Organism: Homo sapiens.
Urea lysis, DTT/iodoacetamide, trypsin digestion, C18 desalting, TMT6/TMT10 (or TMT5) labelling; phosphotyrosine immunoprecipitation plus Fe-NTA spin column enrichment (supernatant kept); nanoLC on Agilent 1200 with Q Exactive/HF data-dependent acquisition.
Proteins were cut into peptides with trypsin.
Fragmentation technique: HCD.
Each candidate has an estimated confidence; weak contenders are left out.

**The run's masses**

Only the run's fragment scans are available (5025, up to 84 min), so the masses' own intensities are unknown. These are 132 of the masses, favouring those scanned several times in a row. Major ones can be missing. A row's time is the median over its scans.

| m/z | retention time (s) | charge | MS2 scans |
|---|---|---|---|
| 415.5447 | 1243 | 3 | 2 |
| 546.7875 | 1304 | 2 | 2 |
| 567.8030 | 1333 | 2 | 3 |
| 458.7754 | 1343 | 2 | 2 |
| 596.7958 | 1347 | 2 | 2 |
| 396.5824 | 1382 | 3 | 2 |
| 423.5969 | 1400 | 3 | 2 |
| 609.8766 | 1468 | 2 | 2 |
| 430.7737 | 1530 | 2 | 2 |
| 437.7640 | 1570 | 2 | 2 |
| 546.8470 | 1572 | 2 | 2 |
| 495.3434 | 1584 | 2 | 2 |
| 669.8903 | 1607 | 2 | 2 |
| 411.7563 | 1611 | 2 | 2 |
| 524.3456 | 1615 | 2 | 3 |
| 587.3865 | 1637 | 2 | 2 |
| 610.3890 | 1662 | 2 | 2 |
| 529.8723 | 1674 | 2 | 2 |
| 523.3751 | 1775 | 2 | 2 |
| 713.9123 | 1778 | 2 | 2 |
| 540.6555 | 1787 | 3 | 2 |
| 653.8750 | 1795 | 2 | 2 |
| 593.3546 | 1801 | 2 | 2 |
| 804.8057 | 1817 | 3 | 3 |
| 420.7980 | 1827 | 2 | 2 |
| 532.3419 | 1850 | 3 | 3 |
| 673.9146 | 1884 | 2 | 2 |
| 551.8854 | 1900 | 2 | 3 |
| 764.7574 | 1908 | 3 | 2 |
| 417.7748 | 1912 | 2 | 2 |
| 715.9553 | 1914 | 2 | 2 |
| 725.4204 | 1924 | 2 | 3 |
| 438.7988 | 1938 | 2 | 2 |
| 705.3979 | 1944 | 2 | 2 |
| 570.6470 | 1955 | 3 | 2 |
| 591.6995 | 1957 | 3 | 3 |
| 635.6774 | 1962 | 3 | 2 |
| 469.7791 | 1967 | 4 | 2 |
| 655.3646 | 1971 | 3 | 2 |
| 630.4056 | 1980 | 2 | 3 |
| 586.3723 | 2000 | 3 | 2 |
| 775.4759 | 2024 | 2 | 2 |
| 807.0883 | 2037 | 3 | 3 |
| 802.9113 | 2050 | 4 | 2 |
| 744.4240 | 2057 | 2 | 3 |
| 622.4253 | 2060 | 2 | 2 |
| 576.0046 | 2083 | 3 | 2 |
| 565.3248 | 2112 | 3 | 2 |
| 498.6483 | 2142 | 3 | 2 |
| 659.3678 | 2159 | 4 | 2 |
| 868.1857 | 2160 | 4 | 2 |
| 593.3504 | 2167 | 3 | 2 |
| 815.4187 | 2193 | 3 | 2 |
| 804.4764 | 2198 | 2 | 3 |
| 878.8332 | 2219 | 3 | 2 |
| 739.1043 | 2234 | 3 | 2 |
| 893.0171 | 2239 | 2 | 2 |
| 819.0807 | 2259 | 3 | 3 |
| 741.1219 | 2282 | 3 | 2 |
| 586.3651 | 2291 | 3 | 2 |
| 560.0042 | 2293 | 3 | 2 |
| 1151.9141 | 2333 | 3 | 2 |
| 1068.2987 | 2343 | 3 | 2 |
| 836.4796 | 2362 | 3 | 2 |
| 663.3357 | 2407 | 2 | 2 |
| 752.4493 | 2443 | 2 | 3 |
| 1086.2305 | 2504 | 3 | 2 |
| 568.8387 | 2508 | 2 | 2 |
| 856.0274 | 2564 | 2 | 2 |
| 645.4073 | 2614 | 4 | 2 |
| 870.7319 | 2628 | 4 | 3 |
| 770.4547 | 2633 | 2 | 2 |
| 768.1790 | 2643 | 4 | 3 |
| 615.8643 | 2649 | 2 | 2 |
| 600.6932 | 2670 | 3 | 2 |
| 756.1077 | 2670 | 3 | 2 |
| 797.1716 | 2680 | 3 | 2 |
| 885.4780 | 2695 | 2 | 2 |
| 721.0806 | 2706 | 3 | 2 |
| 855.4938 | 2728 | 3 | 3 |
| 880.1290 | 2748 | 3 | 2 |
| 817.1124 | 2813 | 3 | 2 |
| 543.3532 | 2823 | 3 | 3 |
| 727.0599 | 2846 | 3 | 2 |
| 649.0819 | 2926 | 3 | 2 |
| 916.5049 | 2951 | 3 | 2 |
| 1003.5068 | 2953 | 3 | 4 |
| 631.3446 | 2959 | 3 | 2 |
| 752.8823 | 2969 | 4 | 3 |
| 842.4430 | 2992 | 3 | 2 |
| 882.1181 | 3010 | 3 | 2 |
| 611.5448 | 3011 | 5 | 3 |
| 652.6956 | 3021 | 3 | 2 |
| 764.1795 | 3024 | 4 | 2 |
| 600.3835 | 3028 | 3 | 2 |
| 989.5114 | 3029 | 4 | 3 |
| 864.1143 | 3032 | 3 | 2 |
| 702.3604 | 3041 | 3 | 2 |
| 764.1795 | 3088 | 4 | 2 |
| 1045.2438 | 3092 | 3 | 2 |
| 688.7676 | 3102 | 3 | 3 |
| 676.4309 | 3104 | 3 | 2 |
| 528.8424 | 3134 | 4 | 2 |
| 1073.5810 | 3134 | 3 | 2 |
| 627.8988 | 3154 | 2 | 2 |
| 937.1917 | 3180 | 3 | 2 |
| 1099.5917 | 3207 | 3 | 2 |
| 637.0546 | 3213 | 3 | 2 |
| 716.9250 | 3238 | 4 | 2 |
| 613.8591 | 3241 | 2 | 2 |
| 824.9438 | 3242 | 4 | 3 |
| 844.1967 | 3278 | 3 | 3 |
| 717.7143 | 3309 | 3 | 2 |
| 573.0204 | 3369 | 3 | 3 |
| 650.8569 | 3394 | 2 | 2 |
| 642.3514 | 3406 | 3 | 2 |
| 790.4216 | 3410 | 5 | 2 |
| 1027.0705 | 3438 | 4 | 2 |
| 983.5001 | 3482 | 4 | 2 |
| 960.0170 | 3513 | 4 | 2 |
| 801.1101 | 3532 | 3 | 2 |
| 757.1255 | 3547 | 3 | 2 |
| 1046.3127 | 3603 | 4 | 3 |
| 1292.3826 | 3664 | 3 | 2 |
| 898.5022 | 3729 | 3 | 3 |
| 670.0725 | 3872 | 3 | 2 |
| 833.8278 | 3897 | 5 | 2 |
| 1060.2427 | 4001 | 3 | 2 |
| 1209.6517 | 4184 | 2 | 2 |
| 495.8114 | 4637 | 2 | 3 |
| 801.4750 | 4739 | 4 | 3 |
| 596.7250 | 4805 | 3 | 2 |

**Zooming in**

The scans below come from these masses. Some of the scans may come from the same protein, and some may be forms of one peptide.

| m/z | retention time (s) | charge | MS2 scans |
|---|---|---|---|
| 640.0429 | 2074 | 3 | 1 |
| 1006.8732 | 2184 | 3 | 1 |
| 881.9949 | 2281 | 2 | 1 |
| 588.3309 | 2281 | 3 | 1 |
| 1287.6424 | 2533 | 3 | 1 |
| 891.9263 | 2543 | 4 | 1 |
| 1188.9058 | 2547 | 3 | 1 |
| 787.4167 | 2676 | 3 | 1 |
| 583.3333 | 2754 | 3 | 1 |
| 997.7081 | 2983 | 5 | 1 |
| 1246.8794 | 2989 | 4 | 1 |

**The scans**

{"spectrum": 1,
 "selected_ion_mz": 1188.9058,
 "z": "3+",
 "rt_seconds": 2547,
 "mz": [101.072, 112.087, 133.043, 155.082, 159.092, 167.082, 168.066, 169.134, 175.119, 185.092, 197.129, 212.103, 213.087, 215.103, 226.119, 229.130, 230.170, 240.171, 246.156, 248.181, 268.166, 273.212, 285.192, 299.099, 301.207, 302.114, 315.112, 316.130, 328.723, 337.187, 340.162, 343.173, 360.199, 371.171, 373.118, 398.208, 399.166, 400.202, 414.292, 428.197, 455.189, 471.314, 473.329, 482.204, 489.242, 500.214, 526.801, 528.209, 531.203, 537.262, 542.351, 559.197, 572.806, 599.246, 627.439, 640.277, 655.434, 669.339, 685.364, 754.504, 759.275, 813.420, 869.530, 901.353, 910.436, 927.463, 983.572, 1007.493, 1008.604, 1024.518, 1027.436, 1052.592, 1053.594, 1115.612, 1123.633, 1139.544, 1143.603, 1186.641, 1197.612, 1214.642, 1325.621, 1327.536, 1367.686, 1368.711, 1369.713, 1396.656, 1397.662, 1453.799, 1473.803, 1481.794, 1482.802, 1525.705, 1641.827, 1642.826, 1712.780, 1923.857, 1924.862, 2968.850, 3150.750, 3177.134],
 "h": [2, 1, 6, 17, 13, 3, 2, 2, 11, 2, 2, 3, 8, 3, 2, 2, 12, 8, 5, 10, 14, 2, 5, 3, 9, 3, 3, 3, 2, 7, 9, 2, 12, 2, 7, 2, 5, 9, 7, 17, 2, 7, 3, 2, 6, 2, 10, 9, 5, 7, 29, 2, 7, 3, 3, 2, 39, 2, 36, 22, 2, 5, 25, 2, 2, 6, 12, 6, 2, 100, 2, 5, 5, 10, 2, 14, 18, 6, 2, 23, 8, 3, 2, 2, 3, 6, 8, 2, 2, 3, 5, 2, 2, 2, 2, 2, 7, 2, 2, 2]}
First choice: (tmt)-ALGALVDNC(cam)APGLC(cam)PDWEAWDPNQPVENAR - very strong, 99%
What each peak is:
  175.119 y(1)
  246.156 y(2)
  360.199 y(3)
  489.242 y(4)
  685.364 y(6)
  813.420 y(7)
  927.463 y(8)
  1024.518 y(9)
  1139.544 y(10)
  1325.621 y(11)
  1396.656 y(12)
  1525.705 y(13)
  1923.857 y(16)
  301.207 b(1)
  414.292 b(2)
  471.314 b(3)
  542.351 b(4)
  655.434 b(5)
  754.504 b(6)
  869.530 b(7)
  983.572 b(8)
  1143.603 b(9)
  1214.642 b(10)
  1368.711 b(12)
  1481.794 b(13)
  1641.827 b(14)
  229.130 y(2)-NH3
  343.173 y(3)-NH3
  398.208 y(7)-H2O^2
  910.436 y(8)-NH3
  1007.493 y(9)-NH3
  1197.612 b(10)-NH3
  273.212 a(1)
  627.439 a(5)
  1115.612 a(9)
  1186.641 a(10)
  1453.799 a(13)
  155.082 int. PG
  169.134 int. PV-CO
  185.092 int. PD-CO
  197.129 int. PV
  212.103 int. PN
  213.087 int. PD
  215.103 int. VD
  226.119 int. QP
  268.166 int. PGL
  302.114 int. DW
  316.130 int. WE
  340.162 int. PNQ
  373.118 int. C(cam)PD
  399.166 int. PDW
  428.197 int. PGLC(cam)
  455.189 int. DPNQ
  528.209 int. PDWE
  559.197 int. C(cam)PDW
  599.246 int. PDWEA
  640.277 int. PGLC(cam)PD
  101.072 imm. Q
  112.087 imm. R-NH3
  133.043 imm. C(cam)
  159.092 imm. W
  230.170 tag ion
  1369.713 b(12)+i
  1397.662 y(12)+i
  1482.802 b(13)+i
  1642.826 b(14)+i

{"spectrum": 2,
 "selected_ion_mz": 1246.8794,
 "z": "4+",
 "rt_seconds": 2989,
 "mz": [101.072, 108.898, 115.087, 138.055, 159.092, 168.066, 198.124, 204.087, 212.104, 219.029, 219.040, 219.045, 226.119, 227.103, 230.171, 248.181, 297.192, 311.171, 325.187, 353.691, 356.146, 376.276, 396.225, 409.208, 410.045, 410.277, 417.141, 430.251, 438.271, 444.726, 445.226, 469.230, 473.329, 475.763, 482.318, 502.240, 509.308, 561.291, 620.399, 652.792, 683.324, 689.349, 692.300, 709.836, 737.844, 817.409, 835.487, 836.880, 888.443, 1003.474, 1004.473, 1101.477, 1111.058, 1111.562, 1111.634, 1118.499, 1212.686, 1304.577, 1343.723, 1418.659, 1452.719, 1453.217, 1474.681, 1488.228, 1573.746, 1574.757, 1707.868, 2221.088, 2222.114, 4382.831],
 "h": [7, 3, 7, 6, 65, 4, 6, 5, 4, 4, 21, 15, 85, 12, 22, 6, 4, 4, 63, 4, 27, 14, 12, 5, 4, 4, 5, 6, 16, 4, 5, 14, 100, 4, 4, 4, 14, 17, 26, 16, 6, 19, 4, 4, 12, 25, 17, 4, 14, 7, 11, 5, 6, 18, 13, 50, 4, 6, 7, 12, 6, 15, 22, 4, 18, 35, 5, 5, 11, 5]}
First choice: (tmt)-EAMQQADDWLGVPQVIAPEEIVDPNVDEHSVMTYLSQFPK(tmt) - strong, 90%
What each peak is:
  376.276 y(1)
  473.329 y(2)
  620.399 y(3)
  835.487 y(5)
  1111.634 y(7)
  1212.686 y(8)
  1343.723 y(9)
  1111.058 y(17)^2
  430.251 b(2)
  561.291 b(3)
  689.349 b(4)
  817.409 b(5)
  888.443 b(6)
  1003.474 b(7)
  1118.499 b(8)
  1304.577 b(9)
  1474.681 b(11)
  1573.746 b(12)
  1101.477 b(8)-NH3
  198.124 int. PQ-CO
  212.104 int. PN
  226.119 int. PQ
  227.103 int. PE
  311.171 int. PNV
  325.187 int. VPQ
  356.146 int. PEE
  417.141 int. DDW
  438.271 int. PQVI
  469.230 int. PEEI
  509.308 int. PQVIA
  683.324 int. PEEIVD
  692.300 int. PNVDEH
  101.072 imm. Q
  159.092 imm. W
  230.171 tag ion

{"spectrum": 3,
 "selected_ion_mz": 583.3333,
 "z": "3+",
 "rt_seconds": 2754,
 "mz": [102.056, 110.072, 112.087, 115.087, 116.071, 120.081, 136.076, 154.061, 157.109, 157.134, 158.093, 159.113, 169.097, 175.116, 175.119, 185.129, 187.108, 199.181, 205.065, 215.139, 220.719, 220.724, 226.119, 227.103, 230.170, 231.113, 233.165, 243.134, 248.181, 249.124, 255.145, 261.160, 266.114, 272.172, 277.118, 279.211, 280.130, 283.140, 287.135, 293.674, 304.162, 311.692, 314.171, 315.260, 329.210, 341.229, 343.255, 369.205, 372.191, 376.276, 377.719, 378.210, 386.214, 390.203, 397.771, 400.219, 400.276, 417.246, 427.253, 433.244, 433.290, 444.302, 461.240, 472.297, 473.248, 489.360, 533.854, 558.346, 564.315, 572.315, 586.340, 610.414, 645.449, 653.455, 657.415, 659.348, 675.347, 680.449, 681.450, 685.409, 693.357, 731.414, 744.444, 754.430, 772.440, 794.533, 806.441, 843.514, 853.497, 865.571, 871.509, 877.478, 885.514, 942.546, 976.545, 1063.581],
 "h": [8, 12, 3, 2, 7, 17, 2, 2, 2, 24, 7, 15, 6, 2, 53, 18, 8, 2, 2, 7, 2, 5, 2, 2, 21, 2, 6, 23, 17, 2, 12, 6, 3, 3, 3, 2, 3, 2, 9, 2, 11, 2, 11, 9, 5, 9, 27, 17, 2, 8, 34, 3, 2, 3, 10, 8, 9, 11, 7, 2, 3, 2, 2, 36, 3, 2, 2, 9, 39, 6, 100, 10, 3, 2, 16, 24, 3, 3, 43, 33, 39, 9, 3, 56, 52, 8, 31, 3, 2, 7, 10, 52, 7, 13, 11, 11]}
First choice: (tmt)-LENVSVALEFLER - very strong, 99%
What each peak is:
  175.119 y(1)
  304.162 y(2)
  417.246 y(3)
  564.315 y(4)
  693.357 y(5)
  806.441 y(6)
  877.478 y(7)
  976.545 y(8)
  1063.581 y(9)
  343.255 b(1)
  472.297 b(2)
  586.340 b(3)
  685.409 b(4)
  772.440 b(5)
  871.509 b(6)
  942.546 b(7)
  157.109 y(1)-H2O
  158.093 y(1)-NH3
  287.135 y(2)-NH3
  400.219 y(3)-NH3
  675.347 y(5)-H2O
  754.430 b(5)-H2O
  853.497 b(6)-H2O
  315.260 a(1)
  444.302 a(2)
  558.346 a(3)
  657.415 a(4)
  744.444 a(5)
  843.514 a(6)
  157.134 int. AL-CO
  159.113 int. VS-CO
  169.097 int. VS-H2O
  185.129 int. AL
  187.108 int. VS
  215.139 int. LE-CO
  233.165 int. FL-CO
  243.134 int. LE
  249.124 int. EF-CO
  261.160 int. FL
  277.118 int. EF
  314.171 int. ALE
  372.191 int. LEF-H2O
  390.203 int. LEF
  461.240 int. ALEF
  102.056 imm. E
  112.087 imm. R-NH3
  120.081 imm. F
  230.170 tag ion

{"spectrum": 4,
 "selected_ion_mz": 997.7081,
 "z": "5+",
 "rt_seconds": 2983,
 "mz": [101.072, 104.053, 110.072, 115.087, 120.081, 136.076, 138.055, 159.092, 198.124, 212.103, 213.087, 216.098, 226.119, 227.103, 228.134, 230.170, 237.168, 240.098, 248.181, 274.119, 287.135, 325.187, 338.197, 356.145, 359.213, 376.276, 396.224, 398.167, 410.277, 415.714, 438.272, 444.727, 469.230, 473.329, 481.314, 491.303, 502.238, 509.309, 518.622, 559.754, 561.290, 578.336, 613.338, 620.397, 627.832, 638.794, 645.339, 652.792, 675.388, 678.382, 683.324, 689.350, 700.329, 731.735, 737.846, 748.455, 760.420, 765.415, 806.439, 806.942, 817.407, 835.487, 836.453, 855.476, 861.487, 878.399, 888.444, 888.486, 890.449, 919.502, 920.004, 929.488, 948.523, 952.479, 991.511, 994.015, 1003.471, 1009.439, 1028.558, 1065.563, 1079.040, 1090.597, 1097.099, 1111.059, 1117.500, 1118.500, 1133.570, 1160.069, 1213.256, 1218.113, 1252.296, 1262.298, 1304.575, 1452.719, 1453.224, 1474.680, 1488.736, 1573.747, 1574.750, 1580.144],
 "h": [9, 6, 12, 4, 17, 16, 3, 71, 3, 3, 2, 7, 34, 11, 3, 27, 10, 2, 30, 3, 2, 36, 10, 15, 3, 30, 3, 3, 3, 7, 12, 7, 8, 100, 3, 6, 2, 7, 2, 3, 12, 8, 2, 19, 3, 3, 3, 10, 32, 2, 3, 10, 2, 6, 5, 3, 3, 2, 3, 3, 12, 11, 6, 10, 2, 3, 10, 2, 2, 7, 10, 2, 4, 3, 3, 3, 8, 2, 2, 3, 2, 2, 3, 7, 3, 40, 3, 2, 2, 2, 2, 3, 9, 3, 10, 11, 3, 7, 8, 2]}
Same neutral mass as scan 2, in a different charge state and at about the same time. Recurring here: scan 2's b(9), b(11), b(12), y(1), y(2), y(3), y(5) and y(17)^2.
First choice: (tmt)-EAMQQADDWLGVPQVIAPEEIVDPNVDEHSVMTYLSQFPK(tmt) - strong, 90%
What each peak is:
  376.276 y(1)
  473.329 y(2)
  237.168 y(2)^2
  620.397 y(3)
  748.455 y(4)
  835.487 y(5)
  765.415 y(11)^2
  1111.059 y(17)^2
  1218.113 y(19)^2
  359.213 b(1)
  561.290 b(3)
  689.350 b(4)
  817.407 b(5)
  888.444 b(6)
  1003.471 b(7)
  1118.500 b(8)
  1304.575 b(9)
  1474.680 b(11)
  1573.747 b(12)
  1160.069 y(18)-NH3^2
  198.124 int. PQ-CO
  212.103 int. PN
  213.087 int. DP
  216.098 int. SQ
  226.119 int. PQ
  227.103 int. PE
  228.134 int. QV
  325.187 int. VPQ
  356.145 int. PEE
  438.272 int. PQVI
  469.230 int. PEEI
  509.309 int. PQVIA
  683.324 int. PEEIVD
  101.072 imm. Q
  104.053 imm. M
  110.072 imm. H
  120.081 imm. F
  136.076 imm. Y
  159.092 imm. W
  230.170 tag ion
  1574.750 b(12)+i

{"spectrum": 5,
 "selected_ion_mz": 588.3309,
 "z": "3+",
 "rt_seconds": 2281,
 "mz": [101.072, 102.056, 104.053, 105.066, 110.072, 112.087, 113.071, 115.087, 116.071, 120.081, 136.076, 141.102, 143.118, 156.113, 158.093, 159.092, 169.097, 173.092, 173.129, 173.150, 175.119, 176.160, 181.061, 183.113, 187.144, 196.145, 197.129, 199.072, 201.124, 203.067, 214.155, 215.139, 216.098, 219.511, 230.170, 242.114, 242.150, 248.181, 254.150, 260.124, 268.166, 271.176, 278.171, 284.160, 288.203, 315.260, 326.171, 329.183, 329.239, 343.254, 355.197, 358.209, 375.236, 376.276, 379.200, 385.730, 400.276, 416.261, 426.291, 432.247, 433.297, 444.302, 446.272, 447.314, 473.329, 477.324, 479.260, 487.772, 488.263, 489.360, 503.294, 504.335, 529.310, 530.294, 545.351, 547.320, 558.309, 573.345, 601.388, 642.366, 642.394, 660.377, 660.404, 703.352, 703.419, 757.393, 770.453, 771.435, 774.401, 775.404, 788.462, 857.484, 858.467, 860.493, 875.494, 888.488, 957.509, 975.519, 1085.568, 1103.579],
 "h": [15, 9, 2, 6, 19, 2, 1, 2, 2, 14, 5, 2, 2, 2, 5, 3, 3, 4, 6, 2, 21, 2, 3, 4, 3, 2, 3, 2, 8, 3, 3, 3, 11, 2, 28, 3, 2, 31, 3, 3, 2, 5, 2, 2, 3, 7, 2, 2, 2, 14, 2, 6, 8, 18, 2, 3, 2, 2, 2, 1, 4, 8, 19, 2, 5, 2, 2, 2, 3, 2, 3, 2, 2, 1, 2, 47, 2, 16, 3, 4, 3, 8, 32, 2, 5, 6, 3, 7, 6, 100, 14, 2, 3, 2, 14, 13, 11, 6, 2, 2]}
First choice: (tmt)-ITESDLSQLTASIR - very strong, 99%
What each peak is:
  175.119 y(1)
  288.203 y(2)
  375.236 y(3)
  446.272 y(4)
  547.320 y(5)
  660.404 y(6)
  788.462 y(7)
  875.494 y(8)
  343.254 b(1)
  444.302 b(2)
  573.345 b(3)
  660.377 b(4)
  775.404 b(5)
  888.488 b(6)
  975.519 b(7)
  1103.579 b(8)
  158.093 y(1)-NH3
  271.176 y(2)-NH3
  358.209 y(3)-NH3
  529.310 y(5)-H2O
  530.294 y(5)-NH3
  642.394 y(6)-H2O
  770.453 y(7)-H2O
  771.435 y(7)-NH3
  385.730 y(7)-H2O^2
  857.484 y(8)-H2O
  858.467 y(8)-NH3
  426.291 b(2)-H2O
  642.366 b(4)-H2O
  757.393 b(5)-H2O
  957.509 b(7)-H2O
  1085.568 b(8)-H2O
  315.260 a(1)
  545.351 a(3)
  860.493 a(6)
  173.092 int. TA
  173.129 int. LS-CO
  183.113 int. LS-H2O
  187.144 int. LT-CO
  197.129 int. LT-H2O
  201.124 int. LS
  203.067 int. SD
  214.155 int. QL-CO
  215.139 int. LT
  216.098 int. SQ
  242.114 int. TAS-H2O
  242.150 int. QL
  260.124 int. TAS
  329.183 int. LSQ
  101.072 imm. Q
  102.056 imm. E
  112.087 imm. R-NH3
  230.170 tag ion

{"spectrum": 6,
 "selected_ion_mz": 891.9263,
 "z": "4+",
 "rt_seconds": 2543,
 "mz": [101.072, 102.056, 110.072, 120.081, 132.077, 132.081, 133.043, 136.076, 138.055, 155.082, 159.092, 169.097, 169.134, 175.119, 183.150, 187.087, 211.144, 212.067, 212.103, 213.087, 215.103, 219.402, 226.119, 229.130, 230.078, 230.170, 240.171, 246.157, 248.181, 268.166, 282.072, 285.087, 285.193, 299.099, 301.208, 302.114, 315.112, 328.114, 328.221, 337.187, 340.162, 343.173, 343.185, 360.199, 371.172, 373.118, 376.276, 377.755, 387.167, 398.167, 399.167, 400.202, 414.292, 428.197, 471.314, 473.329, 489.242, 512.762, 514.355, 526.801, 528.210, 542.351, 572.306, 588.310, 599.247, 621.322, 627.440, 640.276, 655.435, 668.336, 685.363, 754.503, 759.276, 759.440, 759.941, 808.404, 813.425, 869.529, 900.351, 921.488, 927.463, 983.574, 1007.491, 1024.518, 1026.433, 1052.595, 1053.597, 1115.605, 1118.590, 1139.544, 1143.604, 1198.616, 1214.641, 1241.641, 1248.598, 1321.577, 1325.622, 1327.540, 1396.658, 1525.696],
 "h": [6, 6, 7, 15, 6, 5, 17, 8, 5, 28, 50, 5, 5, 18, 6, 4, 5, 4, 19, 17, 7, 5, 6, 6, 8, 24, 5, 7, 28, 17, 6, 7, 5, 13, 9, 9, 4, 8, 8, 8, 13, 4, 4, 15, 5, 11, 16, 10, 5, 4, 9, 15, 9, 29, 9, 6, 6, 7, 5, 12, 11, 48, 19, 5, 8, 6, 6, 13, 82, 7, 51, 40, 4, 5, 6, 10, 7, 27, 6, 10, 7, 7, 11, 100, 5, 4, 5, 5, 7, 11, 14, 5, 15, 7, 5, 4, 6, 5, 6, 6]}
Same neutral mass as scan 1, in a different charge state and at about the same time. Recurring here: scan 1's y(6), y(7), y(8), y(9), y(10), y(11), y(12) and y(13).
First choice: (tmt)-ALGALVDNC(cam)APGLC(cam)PDWEAWDPNQPVENAR - very strong, 99%
What each peak is:
  175.119 y(1)
  246.157 y(2)
  360.199 y(3)
  489.242 y(4)
  588.310 y(5)
  685.363 y(6)
  343.185 y(6)^2
  813.425 y(7)
  927.463 y(8)
  1024.518 y(9)
  512.762 y(9)^2
  1139.544 y(10)
  1325.622 y(11)
  1396.658 y(12)
  1525.696 y(13)
  301.208 b(1)
  414.292 b(2)
  471.314 b(3)
  542.351 b(4)
  655.435 b(5)
  754.503 b(6)
  869.529 b(7)
  983.574 b(8)
  1143.604 b(9)
  1214.641 b(10)
  229.130 y(2)-NH3
  343.173 y(3)-NH3
  668.336 y(6)-NH3
  1007.491 y(9)-NH3
  514.355 a(4)
  627.440 a(5)
  1115.605 a(9)
  155.082 int. PG
  169.097 int. AP
  212.103 int. PN
  213.087 int. PD
  215.103 int. VD
  226.119 int. QP
  230.078 int. DN
  268.166 int. PGL
  302.114 int. DW
  340.162 int. PNQ
  373.118 int. C(cam)PD
  387.167 int. WEA
  399.167 int. PDW
  428.197 int. PGLC(cam)
  528.210 int. PDWE
  599.247 int. PDWEA
  640.276 int. PGLC(cam)PD
  101.072 imm. Q
  102.056 imm. E
  133.043 imm. C(cam)
  159.092 imm. W
  230.170 tag ion

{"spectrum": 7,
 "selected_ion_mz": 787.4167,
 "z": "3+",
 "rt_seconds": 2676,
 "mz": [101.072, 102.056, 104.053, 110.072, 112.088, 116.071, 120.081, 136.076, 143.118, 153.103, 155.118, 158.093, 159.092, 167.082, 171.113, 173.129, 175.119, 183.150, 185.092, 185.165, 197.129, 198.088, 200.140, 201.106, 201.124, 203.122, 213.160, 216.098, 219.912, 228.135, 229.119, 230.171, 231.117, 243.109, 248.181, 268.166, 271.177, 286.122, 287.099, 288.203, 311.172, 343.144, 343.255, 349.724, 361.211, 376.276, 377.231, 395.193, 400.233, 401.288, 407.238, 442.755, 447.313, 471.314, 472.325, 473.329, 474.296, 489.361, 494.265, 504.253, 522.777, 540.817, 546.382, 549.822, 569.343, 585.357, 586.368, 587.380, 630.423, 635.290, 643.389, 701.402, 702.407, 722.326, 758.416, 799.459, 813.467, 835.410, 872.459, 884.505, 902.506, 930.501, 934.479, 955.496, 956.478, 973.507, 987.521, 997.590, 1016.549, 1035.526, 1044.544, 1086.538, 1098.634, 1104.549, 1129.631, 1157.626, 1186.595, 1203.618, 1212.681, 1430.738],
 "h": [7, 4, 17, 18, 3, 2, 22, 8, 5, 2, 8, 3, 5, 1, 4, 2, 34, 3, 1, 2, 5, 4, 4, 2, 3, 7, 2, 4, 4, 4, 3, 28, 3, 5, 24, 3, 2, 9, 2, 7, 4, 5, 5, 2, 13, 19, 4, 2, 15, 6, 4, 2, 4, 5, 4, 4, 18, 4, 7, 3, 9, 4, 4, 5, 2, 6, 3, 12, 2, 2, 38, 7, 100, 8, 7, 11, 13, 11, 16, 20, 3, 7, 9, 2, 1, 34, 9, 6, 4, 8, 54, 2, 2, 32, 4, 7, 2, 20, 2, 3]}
First choice: (tmt)-MLLDPMGGIVMTNDGNAILR - very strong, 99%
What each peak is:
  175.119 y(1)
  288.203 y(2)
  401.288 y(3)
  472.325 y(4)
  586.368 y(5)
  643.389 y(6)
  758.416 y(7)
  872.459 y(8)
  973.507 y(9)
  1104.549 y(10)
  1203.618 y(11)
  1430.738 y(14)
  361.211 b(1)
  474.296 b(2)
  587.380 b(3)
  702.407 b(4)
  799.459 b(5)
  930.501 b(6)
  987.521 b(7)
  1044.544 b(8)
  1157.626 b(9)
  158.093 y(1)-NH3
  271.177 y(2)-NH3
  569.343 y(5)-NH3
  955.496 y(9)-H2O
  956.478 y(9)-NH3
  1086.538 y(10)-H2O
  1186.595 y(11)-NH3
  902.506 a(6)
  1016.549 a(8)
  1129.631 a(9)
  143.118 int. GI-CO
  171.113 int. GI
  185.165 int. IV-CO
  198.088 int. TN-H2O
  201.124 int. LD-CO
  203.122 int. VM-CO
  213.160 int. IV
  216.098 int. TN
  228.135 int. GGI
  229.119 int. LD
  231.117 int. VM
  243.109 int. GNA
  286.122 int. PMG
  287.099 int. NDG
  343.144 int. PMGG
  104.053 imm. M
  112.088 imm. R-NH3
  230.171 tag ion

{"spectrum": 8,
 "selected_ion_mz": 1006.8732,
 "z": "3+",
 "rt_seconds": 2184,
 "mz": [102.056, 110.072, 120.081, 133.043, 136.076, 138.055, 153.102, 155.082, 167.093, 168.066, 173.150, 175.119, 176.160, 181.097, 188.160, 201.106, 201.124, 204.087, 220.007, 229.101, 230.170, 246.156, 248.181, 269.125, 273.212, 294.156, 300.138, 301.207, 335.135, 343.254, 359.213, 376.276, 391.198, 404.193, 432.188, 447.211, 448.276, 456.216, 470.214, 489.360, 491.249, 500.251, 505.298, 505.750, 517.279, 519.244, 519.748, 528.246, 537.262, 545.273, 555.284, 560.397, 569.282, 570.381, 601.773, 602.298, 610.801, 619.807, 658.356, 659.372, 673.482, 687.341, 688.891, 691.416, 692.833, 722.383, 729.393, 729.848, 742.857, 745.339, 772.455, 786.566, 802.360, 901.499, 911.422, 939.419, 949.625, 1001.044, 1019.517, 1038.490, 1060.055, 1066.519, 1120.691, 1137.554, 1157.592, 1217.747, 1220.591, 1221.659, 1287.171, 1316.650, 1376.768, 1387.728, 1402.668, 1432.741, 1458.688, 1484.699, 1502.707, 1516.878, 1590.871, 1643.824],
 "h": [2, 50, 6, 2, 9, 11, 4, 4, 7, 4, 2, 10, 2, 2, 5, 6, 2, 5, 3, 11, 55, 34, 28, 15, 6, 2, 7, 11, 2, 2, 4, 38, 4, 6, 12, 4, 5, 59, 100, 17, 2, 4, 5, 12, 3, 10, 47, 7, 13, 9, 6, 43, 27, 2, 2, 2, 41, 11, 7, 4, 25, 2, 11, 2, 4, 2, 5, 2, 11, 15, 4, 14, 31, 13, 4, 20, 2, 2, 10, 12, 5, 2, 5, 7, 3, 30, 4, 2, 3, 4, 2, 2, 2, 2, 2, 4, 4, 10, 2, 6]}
First choice: (tmt)-EC(cam)PEGHVVTYTPMAPGNYLIAIK(tmt) - very strong, 99%
What each peak is:
  376.276 y(1)
  489.360 y(2)
  560.397 y(3)
  673.482 y(4)
  786.566 y(5)
  949.625 y(6)
  1120.691 y(8)
  1217.747 y(9)
  1516.878 y(12)
  359.213 b(1)
  519.244 b(2)
  745.339 b(4)
  802.360 b(5)
  939.419 b(6)
  470.214 b(6)^2
  1038.490 b(7)
  519.748 b(7)^2
  1137.554 b(8)
  569.282 b(8)^2
  619.807 b(9)^2
  1502.707 b(11)
  1220.591 b(9)-H2O
  610.801 b(9)-H2O^2
  1484.699 b(11)-H2O
  742.857 b(11)-H2O^2
  491.249 a(2)
  911.422 a(6)
  155.082 int. PG
  201.106 int. PM-CO
  201.124 int. VT
  229.101 int. PM
  269.125 int. PGN
  294.156 int. GHV
  300.138 int. PMA
  335.135 int. GNY
  391.198 int. NYL
  432.188 int. PGNY
  545.273 int. PGNYL
  658.356 int. PGNYLI
  102.056 imm. E
  110.072 imm. H
  133.043 imm. C(cam)
  136.076 imm. Y
  230.170 tag ion

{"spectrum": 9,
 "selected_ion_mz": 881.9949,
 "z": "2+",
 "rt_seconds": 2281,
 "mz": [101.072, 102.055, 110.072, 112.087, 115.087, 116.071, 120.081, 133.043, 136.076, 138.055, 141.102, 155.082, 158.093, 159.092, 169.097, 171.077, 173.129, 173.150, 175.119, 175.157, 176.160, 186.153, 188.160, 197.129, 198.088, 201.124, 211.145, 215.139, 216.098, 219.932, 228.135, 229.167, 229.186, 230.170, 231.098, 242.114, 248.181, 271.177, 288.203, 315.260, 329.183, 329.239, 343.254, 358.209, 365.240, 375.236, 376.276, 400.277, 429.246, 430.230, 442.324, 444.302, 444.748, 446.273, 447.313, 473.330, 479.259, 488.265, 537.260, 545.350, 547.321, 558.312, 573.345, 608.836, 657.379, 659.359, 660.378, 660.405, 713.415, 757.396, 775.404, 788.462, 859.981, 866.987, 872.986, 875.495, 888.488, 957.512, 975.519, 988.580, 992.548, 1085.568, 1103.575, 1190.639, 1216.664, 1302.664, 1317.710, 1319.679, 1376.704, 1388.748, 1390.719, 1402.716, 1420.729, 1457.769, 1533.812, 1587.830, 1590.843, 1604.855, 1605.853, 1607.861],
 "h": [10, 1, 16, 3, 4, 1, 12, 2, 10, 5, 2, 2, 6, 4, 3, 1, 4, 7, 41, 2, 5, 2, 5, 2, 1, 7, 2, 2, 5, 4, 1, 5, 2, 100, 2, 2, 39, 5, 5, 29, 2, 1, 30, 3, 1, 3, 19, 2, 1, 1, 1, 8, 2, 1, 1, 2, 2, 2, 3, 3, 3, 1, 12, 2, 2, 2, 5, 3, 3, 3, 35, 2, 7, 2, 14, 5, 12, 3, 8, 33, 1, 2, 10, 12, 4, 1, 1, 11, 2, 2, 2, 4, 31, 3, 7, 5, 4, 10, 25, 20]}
The same neutral mass as scan 5, at another charge and at about the same time. Recurring here: scan 5's y(1), y(2), y(3), y(4), y(5), y(6), y(7) and y(8).
First choice: (tmt)-ITESDLSQLTASIR - very strong, 99%
What each peak is:
  175.119 y(1)
  288.203 y(2)
  375.236 y(3)
  446.273 y(4)
  547.321 y(5)
  660.405 y(6)
  788.462 y(7)
  875.495 y(8)
  988.580 y(9)
  1190.639 y(11)
  1319.679 y(12)
  1420.729 y(13)
  343.254 b(1)
  444.302 b(2)
  573.345 b(3)
  660.378 b(4)
  775.404 b(5)
  888.488 b(6)
  975.519 b(7)
  1103.575 b(8)
  1216.664 b(9)
  1317.710 b(10)
  1388.748 b(11)
  158.093 y(1)-NH3
  271.177 y(2)-NH3
  358.209 y(3)-NH3
  429.246 y(4)-NH3
  1302.664 y(12)-NH3
  1402.716 y(13)-H2O
  757.396 b(5)-H2O
  957.512 b(7)-H2O
  1085.568 b(8)-H2O
  1457.769 b(12)-H2O
  315.260 a(1)
  545.350 a(3)
  872.986 parent-H2O^2
  173.129 int. LS-CO
  197.129 int. LT-H2O
  198.088 int. SQ-H2O
  201.124 int. LS
  215.139 int. LT
  216.098 int. SQ
  231.098 int. TE
  329.183 int. LSQ
  430.230 int. SQLT
  101.072 imm. Q
  102.055 imm. E
  112.087 imm. R-NH3
  230.170 tag ion

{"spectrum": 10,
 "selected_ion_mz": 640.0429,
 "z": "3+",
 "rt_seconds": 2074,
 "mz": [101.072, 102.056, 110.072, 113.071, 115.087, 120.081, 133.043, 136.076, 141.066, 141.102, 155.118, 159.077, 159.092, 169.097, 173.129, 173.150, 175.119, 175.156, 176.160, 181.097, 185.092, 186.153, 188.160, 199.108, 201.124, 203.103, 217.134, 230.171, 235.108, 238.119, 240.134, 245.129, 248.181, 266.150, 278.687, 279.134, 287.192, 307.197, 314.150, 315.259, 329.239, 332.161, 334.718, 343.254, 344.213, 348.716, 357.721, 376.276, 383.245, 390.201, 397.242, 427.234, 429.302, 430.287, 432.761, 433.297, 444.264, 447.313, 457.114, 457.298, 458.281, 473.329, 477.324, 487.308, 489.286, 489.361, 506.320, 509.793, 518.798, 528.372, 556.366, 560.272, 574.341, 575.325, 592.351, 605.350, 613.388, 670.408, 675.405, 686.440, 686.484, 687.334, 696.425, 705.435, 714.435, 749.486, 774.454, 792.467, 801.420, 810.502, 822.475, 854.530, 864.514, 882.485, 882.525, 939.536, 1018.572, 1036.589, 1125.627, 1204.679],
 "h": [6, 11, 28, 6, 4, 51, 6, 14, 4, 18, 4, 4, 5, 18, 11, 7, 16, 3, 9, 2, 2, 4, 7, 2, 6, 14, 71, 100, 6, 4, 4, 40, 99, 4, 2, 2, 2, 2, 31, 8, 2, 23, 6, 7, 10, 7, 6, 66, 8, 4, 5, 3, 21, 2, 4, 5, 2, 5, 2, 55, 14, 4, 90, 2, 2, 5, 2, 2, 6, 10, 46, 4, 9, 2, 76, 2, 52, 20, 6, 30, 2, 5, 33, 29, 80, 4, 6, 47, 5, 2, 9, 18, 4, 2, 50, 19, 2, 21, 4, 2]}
First choice: (tmt)-GGLVGTPAPFSIDTK(tmt) - very strong, 99%
What each peak is:
  376.276 y(1)
  477.324 y(2)
  592.351 y(3)
  705.435 y(4)
  792.467 y(5)
  939.536 y(6)
  1036.589 y(7)
  518.798 y(7)^2
  1204.679 y(9)
  287.192 b(1)
  344.213 b(2)
  457.298 b(3)
  556.366 b(4)
  613.388 b(5)
  714.435 b(6)
  882.525 b(8)
  574.341 y(3)-H2O
  575.325 y(3)-NH3
  774.454 y(5)-H2O
  1018.572 y(7)-H2O
  509.793 y(7)-H2O^2
  696.425 b(6)-H2O
  864.514 b(8)-H2O
  429.302 a(3)
  528.372 a(4)
  686.440 a(6)
  854.530 a(8)
  141.066 int. GT-H2O
  141.102 int. PA-CO
  159.077 int. GT
  169.097 int. PA
  173.129 int. SI-CO
  181.097 int. TP-H2O
  199.108 int. TP
  201.124 int. SI
  217.134 int. PF-CO
  235.108 int. FS
  245.129 int. PF
  266.150 int. PAP
  314.150 int. PFS-H2O
  332.161 int. PFS
  560.272 int. PFSID
  120.081 imm. F
  230.171 tag ion

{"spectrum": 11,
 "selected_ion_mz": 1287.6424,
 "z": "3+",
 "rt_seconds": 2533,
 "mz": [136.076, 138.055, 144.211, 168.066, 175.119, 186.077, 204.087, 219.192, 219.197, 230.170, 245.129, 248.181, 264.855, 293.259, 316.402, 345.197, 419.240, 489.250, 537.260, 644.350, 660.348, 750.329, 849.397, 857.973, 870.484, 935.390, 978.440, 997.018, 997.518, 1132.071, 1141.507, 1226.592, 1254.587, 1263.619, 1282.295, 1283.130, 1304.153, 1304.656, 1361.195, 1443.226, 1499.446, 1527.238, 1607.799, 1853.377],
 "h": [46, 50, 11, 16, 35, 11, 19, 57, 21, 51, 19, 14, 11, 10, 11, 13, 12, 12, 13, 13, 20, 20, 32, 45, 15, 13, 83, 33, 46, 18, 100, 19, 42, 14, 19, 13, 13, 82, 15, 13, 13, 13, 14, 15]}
First choice: (tmt)-DGSC(cam)TVEYIPFTPGDYDVNITFGGRPIPGSPFR - strong, 90%
What each peak is:
  175.119 y(1)
  419.240 y(3)
  660.348 y(6)
  870.484 y(8)
  644.350 y(12)^2
  857.973 y(16)^2
  997.018 y(18)^2
  1304.153 y(24)^2
  345.197 b(1)
  489.250 b(3)
  750.329 b(5)
  849.397 b(6)
  978.440 b(7)
  1141.507 b(8)
  1254.587 b(9)
  245.129 y(4)-NH3^2
  1226.592 a(9)
  136.076 imm. Y
  230.170 tag ion
  997.518 y(18)^2+i

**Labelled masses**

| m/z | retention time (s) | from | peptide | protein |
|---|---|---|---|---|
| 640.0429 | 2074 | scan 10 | (tmt)-GGLVGTPAPFSIDTK(tmt) | FLNC |
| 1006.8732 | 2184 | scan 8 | (tmt)-EC(cam)PEGHVVTYTPMAPGNYLIAIK(tmt) | FLNC |
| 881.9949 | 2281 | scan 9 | (tmt)-ITESDLSQLTASIR | FLNC |
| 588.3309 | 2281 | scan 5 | (tmt)-ITESDLSQLTASIR | FLNC |
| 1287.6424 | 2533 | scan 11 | (tmt)-DGSC(cam)TVEYIPFTPGDYDVNITFGGRPIPGSPFR | FLNC |
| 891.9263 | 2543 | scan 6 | (tmt)-ALGALVDNC(cam)APGLC(cam)PDWEAWDPNQPVENAR | FLNC |
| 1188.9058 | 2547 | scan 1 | (tmt)-ALGALVDNC(cam)APGLC(cam)PDWEAWDPNQPVENAR | FLNC |
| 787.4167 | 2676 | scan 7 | (tmt)-MLLDPMGGIVMTNDGNAILR | CCT3 |
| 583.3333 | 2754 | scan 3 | (tmt)-LENVSVALEFLER | FLNC |
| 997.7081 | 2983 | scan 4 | (tmt)-EAMQQADDWLGVPQVIAPEEIVDPNVDEHSVMTYLSQFPK(tmt) | FLNC |
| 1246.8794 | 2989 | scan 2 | (tmt)-EAMQQADDWLGVPQVIAPEEIVDPNVDEHSVMTYLSQFPK(tmt) | FLNC |

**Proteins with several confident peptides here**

- Scans 1, 2, 3, 4, 5, 6, 8, 9, 10 and 11: 7 peptides of Filamin-C (FLNC, Q14315). These scans cover residues 97-109, 190-259, 1074-1088, 1402-1434, 1969-1982 and 2554-2576 of its 2725 residues.